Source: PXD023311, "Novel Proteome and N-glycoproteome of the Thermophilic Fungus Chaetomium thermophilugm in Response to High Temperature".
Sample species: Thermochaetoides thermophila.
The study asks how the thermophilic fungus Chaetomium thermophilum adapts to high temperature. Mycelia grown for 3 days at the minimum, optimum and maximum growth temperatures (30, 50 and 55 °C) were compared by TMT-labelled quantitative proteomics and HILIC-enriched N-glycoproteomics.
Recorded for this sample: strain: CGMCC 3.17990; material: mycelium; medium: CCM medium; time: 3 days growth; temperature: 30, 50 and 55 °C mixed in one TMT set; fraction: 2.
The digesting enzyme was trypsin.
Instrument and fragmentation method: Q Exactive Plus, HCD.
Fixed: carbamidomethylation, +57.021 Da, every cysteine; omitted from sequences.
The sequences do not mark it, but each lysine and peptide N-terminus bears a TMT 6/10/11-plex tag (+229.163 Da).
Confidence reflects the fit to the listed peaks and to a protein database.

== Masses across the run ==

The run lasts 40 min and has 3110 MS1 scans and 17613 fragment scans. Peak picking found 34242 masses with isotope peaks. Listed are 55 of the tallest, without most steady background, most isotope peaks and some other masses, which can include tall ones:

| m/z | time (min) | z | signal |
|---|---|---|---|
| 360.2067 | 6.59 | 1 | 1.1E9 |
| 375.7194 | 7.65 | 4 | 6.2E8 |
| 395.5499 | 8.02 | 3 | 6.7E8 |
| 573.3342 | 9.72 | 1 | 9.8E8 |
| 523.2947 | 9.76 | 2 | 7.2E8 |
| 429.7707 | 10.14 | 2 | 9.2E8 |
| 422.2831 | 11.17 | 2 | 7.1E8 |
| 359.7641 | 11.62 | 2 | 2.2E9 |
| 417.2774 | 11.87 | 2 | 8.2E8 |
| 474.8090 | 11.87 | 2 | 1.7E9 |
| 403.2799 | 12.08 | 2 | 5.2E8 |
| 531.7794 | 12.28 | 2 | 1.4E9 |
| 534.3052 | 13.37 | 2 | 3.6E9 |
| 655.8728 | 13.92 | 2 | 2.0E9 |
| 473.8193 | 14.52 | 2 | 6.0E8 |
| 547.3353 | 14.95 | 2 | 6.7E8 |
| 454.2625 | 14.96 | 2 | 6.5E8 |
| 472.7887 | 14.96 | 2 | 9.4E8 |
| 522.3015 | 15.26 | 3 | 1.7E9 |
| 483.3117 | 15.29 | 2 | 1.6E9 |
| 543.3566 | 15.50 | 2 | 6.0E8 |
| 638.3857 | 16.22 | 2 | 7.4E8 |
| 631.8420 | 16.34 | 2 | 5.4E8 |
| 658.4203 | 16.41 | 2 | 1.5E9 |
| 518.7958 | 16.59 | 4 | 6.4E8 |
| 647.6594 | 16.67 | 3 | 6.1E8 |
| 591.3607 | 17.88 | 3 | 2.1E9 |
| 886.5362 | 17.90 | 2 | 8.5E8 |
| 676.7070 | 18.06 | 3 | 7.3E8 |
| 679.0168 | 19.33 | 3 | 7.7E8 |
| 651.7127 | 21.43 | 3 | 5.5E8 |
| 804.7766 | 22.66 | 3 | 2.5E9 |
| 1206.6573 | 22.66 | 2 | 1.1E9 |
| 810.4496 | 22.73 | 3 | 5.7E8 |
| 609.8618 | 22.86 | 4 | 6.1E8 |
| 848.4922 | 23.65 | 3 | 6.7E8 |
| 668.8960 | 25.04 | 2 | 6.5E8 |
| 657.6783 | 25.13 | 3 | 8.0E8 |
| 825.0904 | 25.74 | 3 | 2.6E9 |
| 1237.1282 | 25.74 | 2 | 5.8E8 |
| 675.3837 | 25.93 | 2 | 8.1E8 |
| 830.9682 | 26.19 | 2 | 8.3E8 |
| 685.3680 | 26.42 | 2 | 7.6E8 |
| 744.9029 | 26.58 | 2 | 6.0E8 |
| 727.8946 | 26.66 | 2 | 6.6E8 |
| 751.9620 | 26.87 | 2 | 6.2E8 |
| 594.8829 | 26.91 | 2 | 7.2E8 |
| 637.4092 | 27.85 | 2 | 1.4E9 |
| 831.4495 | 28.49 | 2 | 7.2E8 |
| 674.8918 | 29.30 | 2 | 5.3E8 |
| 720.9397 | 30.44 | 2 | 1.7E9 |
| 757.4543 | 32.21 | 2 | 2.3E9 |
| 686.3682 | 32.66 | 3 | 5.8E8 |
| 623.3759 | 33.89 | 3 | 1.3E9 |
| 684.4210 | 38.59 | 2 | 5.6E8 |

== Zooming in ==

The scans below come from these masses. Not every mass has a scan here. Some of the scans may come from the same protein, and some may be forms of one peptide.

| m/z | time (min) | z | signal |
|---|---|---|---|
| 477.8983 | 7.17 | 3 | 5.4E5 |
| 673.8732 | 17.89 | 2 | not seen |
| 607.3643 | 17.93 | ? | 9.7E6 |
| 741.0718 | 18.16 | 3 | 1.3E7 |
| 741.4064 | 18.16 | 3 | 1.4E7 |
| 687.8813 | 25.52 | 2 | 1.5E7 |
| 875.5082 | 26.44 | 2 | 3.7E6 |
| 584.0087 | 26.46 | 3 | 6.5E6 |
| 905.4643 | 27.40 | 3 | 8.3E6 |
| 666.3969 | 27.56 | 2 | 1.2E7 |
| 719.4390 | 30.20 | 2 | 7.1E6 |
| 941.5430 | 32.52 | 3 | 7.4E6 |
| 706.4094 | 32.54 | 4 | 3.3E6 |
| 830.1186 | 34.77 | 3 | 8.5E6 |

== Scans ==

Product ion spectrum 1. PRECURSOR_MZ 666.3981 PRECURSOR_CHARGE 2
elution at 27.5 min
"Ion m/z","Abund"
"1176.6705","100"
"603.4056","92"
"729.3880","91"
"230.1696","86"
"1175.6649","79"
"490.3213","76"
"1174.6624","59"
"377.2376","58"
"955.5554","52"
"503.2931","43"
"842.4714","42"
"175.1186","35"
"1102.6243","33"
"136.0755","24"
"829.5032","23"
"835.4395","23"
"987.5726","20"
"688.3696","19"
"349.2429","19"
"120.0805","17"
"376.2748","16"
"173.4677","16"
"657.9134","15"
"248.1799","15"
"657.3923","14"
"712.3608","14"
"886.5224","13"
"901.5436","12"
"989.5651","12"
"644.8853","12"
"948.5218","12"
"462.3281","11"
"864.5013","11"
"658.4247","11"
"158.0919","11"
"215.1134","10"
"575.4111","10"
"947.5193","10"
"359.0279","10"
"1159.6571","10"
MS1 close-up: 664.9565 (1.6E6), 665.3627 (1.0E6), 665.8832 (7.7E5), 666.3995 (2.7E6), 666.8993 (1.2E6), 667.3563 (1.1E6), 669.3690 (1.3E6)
Peak labels:
y1	175.1186
y5	503.2931
y7	729.3880
y8	842.4714
y9	955.5554
b1	377.2376
b2	490.3213
b3	603.4056
b5	829.5032
b6	886.5224
b7	987.5726
y1-NH3	158.0919
y2-NH3	215.1134
y7-NH3	712.3608
a1	349.2429
a2	462.3281
a3	575.4111
precursor-H2O++	657.3923
F immonium	120.0805
whole tag	230.1696
Interpretation: FIIPEGTLGR 99%
Protein: Nucleoporin NUP188 (NUP188, G0SFH5, Chaetomium thermophilum)

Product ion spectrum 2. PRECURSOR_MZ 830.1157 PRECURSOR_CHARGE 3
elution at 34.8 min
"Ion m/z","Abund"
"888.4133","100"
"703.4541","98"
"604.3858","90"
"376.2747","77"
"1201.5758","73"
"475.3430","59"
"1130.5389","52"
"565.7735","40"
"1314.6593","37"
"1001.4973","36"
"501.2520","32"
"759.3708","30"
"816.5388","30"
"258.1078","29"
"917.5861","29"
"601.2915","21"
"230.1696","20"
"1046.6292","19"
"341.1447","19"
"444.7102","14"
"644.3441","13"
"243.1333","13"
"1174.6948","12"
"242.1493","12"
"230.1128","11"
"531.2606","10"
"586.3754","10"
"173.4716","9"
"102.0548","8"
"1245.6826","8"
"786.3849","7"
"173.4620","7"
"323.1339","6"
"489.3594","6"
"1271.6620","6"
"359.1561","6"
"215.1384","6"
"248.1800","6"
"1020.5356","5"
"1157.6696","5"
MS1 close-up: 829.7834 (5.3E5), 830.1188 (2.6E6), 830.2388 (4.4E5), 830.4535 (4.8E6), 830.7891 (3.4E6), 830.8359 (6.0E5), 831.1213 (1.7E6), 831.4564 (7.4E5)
Peak labels:
y1	376.2747
y2	475.3430
y3	604.3858
y4	703.4541
y5	816.5388
y6	917.5861
y7	1046.6292
y8	1174.6948
b3	531.2606
b4	644.3441
b5	759.3708
b6	888.4133
b7	1001.4973
b8	1130.5389
b9	1201.5758
b10	1314.6593
y3-H2O	586.3754
y8-NH3	1157.6696
internal TL	215.1384
internal QE-CO	230.1128
internal LQ	242.1493
internal EL	243.1333
internal QE	258.1078
internal QET-H2O	341.1447
internal QET	359.1561
E immonium	102.0548
whole tag	230.1696
Interpretation: GEDLDELEALQETLVEVK 99%
Protein: Structural maintenance of chromosomes protein (CTHT_0066330, G0SGH3, Chaetomium thermophilum)

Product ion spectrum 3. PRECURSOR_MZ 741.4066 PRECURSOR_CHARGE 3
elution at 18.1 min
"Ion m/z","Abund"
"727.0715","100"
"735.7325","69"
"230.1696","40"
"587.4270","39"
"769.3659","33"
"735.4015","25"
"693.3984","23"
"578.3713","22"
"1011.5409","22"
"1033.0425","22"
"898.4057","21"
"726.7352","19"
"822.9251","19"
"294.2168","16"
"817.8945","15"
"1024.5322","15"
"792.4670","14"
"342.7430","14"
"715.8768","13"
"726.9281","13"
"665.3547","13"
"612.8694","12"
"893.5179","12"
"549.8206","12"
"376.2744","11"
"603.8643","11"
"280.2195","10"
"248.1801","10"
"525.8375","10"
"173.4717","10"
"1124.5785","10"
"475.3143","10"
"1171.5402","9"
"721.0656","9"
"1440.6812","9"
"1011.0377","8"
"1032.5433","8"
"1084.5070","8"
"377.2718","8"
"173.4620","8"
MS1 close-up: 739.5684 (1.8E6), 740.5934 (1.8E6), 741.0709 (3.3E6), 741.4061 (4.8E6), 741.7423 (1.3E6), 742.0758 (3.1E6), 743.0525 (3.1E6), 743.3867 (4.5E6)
Peak labels:
y7	769.3659
y8	898.4057
y10	1084.5070
y11	1171.5402
y14	1440.6812
y16++	817.8945
b1	587.4270
b1++	294.2168
b2++	342.7430
b5++	475.3143
b6++	525.8375
b8++	612.8694
b10++	726.9281
b8-H2O++	603.8643
precursor-NH3+++	735.4015
whole tag	230.1696
precursor-NH3+++ iso1	735.7325
Interpretation: KPPPATSSVEFMATGSR isolated at M+1 99%
Protein: Nuclear distribution protein PAC1 (PAC1, G0S3A8, Chaetomium thermophilum)

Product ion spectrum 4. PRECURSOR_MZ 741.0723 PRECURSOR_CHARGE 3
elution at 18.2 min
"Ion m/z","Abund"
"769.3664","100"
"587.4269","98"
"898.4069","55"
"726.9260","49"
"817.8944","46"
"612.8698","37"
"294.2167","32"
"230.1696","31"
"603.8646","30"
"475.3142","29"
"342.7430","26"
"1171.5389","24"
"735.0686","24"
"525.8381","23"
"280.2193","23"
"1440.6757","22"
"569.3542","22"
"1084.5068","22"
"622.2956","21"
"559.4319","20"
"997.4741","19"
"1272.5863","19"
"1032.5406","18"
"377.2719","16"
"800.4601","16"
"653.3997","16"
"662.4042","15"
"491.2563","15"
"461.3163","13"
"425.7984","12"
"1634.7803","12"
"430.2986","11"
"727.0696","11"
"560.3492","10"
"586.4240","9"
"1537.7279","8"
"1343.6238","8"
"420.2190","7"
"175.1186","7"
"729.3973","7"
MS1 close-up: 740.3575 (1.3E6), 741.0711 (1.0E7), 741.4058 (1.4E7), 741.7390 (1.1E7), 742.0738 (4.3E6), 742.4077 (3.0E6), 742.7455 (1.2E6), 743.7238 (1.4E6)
Peak labels:
y1	175.1186
y4	420.2190
y5	491.2563
y6	622.2956
y7	769.3664
y8	898.4069
y9	997.4741
y10	1084.5068
y11	1171.5389
y12	1272.5863
y13	1343.6238
y14	1440.6757
y15	1537.7279
y16	1634.7803
y16++	817.8944
b1	587.4269
b1++	294.2167
b2++	342.7430
b5++	475.3142
b6++	525.8381
b7++	569.3542
b8++	612.8698
b9++	662.4042
b10++	726.9260
b11++	800.4601
b7-H2O++	560.3492
b8-H2O++	603.8646
b9-H2O++	653.3997
a1	559.4319
precursor-H2O+++	735.0686
whole tag	230.1696
Interpretation: KPPPATSSVEFMATGSR 99%
Protein: Nuclear distribution protein PAC1 (PAC1, G0S3A8, Chaetomium thermophilum)

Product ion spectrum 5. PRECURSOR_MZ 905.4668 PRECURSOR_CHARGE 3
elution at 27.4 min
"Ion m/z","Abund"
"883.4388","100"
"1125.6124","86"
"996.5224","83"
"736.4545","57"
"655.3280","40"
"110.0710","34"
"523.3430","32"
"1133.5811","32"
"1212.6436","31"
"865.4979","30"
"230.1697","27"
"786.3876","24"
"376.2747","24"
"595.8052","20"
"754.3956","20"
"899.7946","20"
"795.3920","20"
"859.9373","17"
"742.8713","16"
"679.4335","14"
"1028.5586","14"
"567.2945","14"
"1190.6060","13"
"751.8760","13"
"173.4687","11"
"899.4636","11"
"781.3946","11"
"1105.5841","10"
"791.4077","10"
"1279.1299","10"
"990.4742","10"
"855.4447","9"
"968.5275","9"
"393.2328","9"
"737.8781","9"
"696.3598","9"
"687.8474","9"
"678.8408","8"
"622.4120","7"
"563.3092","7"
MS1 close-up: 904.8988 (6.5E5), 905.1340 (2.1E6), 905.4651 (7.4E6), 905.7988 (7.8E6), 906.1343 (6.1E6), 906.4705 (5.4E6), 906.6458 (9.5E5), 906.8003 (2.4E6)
Peak labels:
y1	376.2747
y2	523.3430
y3	622.4120
y4	679.4335
y5	736.4545
y6	865.4979
y7	1028.5586
y8	1125.6124
y8++	563.3092
y9	1212.6436
y13++	791.4077
y14++	859.9373
b1	393.2328
b3	655.3280
b4	754.3956
b5	883.4388
b6	996.5224
b7	1133.5811
b7++	567.2945
b8	1190.6060
b8++	595.8052
b10++	687.8474
b11++	751.8760
b12++	795.3920
b10-H2O++	678.8408
b11-H2O++	742.8713
b12-H2O++	786.3876
a5	855.4447
a6	968.5275
a7	1105.5841
precursor-H2O+++	899.4636
precursor-NH3+++	899.7946
H immonium	110.0710
whole tag	230.1697
Interpretation: YFDVEIHGPSQSPYEGGVFK 99%
Protein: E2 ubiquitin-conjugating enzyme (CTHT_0013270, G0S1E1, Chaetomium thermophilum)

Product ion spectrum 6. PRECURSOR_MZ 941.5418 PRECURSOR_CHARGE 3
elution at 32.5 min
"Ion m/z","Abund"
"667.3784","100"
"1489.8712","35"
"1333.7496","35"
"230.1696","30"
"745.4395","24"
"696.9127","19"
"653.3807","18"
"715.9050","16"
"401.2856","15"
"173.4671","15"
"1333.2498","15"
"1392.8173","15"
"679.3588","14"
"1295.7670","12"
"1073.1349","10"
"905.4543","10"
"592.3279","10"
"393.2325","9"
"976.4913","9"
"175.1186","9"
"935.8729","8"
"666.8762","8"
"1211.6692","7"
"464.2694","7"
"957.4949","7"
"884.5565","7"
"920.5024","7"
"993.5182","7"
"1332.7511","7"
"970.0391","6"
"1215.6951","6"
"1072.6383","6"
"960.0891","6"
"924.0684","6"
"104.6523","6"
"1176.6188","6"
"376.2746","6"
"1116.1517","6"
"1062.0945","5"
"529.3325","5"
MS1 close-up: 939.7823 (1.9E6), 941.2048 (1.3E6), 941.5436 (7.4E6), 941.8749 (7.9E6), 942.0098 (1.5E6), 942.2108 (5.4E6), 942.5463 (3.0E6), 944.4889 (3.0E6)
Peak labels:
y1	175.1186
y3	401.2856
y8	884.5565
y12	1295.7670
y13	1392.8173
y13++	696.9127
y14	1489.8712
y14++	745.4395
y15++	924.0684
y18++	1072.6383
y19++	1116.1517
y21++	1215.6951
b1	393.2325
b2	464.2694
b3	592.3279
b4	679.3588
b6	905.4543
b7	976.4913
b8	1333.7496
b8++	667.3784
b9++	715.9050
b13++	920.5024
b14++	970.0391
b16++	1062.0945
b19++	1211.6692
precursor-NH3+++	935.8729
whole tag	230.1696
y18++ iso1	1073.1349
Interpretation: YAQSPEAKPPPSQVLAALDLIR 99%
Protein: General negative regulator of transcription subunit 1 (CTHT_0042750, G0SAL9, Chaetomium thermophilum)

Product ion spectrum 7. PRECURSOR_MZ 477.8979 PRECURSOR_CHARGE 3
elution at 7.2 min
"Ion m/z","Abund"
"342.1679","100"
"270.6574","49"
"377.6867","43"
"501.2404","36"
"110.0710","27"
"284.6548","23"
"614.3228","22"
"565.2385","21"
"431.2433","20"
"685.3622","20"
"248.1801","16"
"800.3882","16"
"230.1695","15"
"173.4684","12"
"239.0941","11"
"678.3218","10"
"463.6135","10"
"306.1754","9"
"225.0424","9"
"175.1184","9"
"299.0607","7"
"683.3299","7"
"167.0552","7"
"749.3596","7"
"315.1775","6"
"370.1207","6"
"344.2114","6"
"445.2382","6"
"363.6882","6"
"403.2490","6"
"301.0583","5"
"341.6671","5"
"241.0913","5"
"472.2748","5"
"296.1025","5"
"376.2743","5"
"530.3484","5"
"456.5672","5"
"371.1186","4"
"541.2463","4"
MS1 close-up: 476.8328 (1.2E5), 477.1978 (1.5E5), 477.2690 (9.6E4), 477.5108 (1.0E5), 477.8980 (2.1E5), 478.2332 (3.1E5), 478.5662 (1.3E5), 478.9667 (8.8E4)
Peak labels:
y1	175.1184
y5	565.2385
y6	678.3218
y7	749.3596
b1	344.2114
b2	431.2433
b3++	284.6548
b4	683.3299
b4++	342.1679
b5++	377.6867
y3-CH4SO	315.1775
y5-CH4SO	501.2404
y6-CH4SO	614.3228
y7-CH4SO	685.3622
y8-CH4SO	800.3882
a2	403.2490
precursor-CH4SO+++	456.5672
H immonium	110.0710
whole tag	230.1695
Interpretation: NSHDALGEM[+15.9949]GR 99%
Protein: General alpha-glucoside permease (CTHT_0059690, G0SEU0, Chaetomium thermophilum)

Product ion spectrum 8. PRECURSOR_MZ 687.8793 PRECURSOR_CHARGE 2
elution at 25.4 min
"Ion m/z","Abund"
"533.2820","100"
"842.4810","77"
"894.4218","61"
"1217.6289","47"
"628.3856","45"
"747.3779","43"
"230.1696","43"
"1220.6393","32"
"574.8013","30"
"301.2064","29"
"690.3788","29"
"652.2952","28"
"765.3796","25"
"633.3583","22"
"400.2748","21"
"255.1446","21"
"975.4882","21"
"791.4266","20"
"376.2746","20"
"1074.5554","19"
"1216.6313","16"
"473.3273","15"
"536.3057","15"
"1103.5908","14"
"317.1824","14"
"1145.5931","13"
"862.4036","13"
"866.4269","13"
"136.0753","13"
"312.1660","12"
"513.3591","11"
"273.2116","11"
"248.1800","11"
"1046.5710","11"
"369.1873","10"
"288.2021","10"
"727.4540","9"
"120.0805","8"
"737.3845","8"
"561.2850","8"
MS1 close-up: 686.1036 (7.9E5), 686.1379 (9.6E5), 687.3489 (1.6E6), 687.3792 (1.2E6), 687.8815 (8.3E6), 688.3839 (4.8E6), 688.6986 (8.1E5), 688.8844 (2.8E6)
Peak labels:
y5	533.2820
y7	747.3779
y8	862.4036
y9	975.4882
y10	1074.5554
b1	301.2064
b2	400.2748
b3	513.3591
b4	628.3856
b5	727.4540
b6	842.4810
b8	1046.5710
b9	1103.5908
y2-NH3	255.1446
y3-NH3	312.1660
y4-NH3	369.1873
a1	273.2116
F immonium	120.0805
whole tag	230.1696
Interpretation: AVLDVDFGGPR 99%
Protein: Nuclear distribution protein PAC1 (PAC1, G0S3A8, Chaetomium thermophilum)

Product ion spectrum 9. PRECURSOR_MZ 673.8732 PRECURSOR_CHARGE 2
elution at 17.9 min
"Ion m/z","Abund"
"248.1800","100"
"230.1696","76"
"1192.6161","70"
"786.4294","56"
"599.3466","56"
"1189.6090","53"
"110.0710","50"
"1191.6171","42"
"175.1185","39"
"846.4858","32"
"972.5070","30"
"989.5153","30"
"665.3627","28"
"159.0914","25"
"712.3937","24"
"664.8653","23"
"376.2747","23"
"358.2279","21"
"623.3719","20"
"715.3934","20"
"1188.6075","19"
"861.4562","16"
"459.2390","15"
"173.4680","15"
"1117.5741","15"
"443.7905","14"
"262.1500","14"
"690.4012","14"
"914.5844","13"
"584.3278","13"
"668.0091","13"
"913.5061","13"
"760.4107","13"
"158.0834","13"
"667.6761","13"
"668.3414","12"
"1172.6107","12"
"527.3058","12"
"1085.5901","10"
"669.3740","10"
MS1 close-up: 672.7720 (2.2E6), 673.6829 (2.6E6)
Peak labels:
y1	175.1185
y2	262.1500
y7	760.4107
y8	861.4562
y9	989.5153
b1	358.2279
b5	715.3934
b6	786.4294
b7	972.5070
b8	1085.5901
precursor-H2O++	664.8653
precursor-NH3++	665.3627
W immonium	159.0914
whole tag	230.1696
Interpretation: QQTGAAWLSR 99%
Protein: General alpha-glucoside permease (CTHT_0059690, G0SEU0, Chaetomium thermophilum)

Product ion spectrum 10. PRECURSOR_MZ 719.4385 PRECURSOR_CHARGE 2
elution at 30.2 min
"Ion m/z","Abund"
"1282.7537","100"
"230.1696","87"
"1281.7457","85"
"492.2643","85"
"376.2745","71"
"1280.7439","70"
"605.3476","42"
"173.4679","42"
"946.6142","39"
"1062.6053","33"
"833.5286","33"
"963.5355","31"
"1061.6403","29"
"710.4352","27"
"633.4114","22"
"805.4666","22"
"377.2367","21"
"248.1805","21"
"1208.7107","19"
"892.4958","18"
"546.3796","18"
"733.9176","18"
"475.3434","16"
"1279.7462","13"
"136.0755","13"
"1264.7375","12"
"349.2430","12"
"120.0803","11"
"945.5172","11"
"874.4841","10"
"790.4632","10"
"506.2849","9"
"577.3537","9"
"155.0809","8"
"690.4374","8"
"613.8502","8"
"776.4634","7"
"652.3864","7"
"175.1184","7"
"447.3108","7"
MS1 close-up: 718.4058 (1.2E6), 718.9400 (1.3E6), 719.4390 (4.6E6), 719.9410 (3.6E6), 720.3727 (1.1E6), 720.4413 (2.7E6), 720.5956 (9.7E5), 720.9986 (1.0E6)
Peak labels:
y1	376.2745
y2	475.3434
y3	546.3796
y4	633.4114
y6	833.5286
y7	946.6142
y8	1061.6403
b1	377.2367
b2	492.2643
b3	605.3476
b5	805.4666
b6	892.4958
b7	963.5355
b8	1062.6053
b6-H2O	874.4841
b7-H2O	945.5172
a1	349.2430
a3	577.3537
precursor-H2O++	710.4352
F immonium	120.0803
whole tag	230.1696
Interpretation: FDLLSSAVK 99%
Protein: Nucleoporin NUP188 (NUP188, G0SFH5, Chaetomium thermophilum)

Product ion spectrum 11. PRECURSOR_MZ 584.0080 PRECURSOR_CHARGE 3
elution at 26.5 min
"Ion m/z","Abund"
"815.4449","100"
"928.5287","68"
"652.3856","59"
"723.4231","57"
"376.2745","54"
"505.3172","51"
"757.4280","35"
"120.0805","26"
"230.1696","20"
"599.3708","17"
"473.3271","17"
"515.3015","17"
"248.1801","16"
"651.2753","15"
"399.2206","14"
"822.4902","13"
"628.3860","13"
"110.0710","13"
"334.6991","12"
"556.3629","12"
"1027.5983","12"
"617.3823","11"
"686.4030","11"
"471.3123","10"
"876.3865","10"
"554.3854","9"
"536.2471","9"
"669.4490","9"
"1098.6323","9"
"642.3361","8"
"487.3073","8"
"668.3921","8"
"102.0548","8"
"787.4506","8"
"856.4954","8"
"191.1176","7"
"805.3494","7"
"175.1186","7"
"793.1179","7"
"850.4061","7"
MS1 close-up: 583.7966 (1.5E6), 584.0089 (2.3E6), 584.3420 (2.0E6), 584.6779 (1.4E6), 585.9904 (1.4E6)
Peak labels:
y1	376.2745
y2	505.3172
y3	652.3856
y4	723.4231
y5	822.4902
b2	471.3123
b3	599.3708
b4	686.4030
b5	815.4449
b6	928.5287
b7	1027.5983
b8	1098.6323
y2-H2O	487.3073
b4-H2O	668.3921
a5	787.4506
E immonium	102.0548
F immonium	120.0805
whole tag	230.1696
Interpretation: IQQSELVAFEK 99%
Protein: Structural maintenance of chromosomes protein (CTHT_0066330, G0SGH3, Chaetomium thermophilum)

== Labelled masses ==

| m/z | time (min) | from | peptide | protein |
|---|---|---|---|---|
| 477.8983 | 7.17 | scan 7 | NSHDALGEM[+15.9949]GR | General alpha-glucoside permease (G0SEU0) |
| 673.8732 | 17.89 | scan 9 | QQTGAAWLSR | General alpha-glucoside permease (G0SEU0) |
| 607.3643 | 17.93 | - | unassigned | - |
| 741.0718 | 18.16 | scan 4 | KPPPATSSVEFMATGSR | PAC1 |
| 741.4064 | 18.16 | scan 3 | KPPPATSSVEFMATGSR isolated at M+1 | PAC1 |
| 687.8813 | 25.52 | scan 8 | AVLDVDFGGPR | PAC1 |
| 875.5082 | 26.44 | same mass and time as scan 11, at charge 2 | IQQSELVAFEK | Structural maintenance of chromosomes protein (G0SGH3) |
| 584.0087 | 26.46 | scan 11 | IQQSELVAFEK | Structural maintenance of chromosomes protein (G0SGH3) |
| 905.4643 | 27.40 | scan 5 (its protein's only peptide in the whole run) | YFDVEIHGPSQSPYEGGVFK | E2 ubiquitin-conjugating enzyme (G0S1E1) (rests on one peptide) |
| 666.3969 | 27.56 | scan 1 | FIIPEGTLGR | NUP188 |
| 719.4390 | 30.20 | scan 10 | FDLLSSAVK | NUP188 |
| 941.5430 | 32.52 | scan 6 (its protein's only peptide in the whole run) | YAQSPEAKPPPSQVLAALDLIR | General negative regulator of transcription subunit 1 (G0SAL9) (rests on one peptide) |
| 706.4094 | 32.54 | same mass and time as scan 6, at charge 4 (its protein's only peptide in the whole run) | YAQSPEAKPPPSQVLAALDLIR | General negative regulator of transcription subunit 1 (G0SAL9) (rests on one peptide) |
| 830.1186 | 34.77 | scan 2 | GEDLDELEALQETLVEVK | Structural maintenance of chromosomes protein (G0SGH3) |

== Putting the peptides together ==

- Scans 1 and 10: 2 peptides of Nucleoporin NUP188 (NUP188, G0SFH5, Chaetomium thermophilum). These scans cover residues 680-689 and 858-866 of its 1858 residues.
- Scans 2 and 11: 2 peptides of Structural maintenance of chromosomes protein (CTHT_0066330, G0SGH3, Chaetomium thermophilum). These scans cover residues 751-761 and 900-917 of its 1264 residues.
- Scans 3, 4 and 8: 2 peptides of Nuclear distribution protein PAC1 (PAC1, G0S3A8, Chaetomium thermophilum). These scans cover residues 158-168 and 318-334 of its 462 residues.
- Scans 7 and 9: 2 peptides of General alpha-glucoside permease (CTHT_0059690, G0SEU0, Chaetomium thermophilum). These scans cover residues 160-169 and 297-307 of its 581 residues.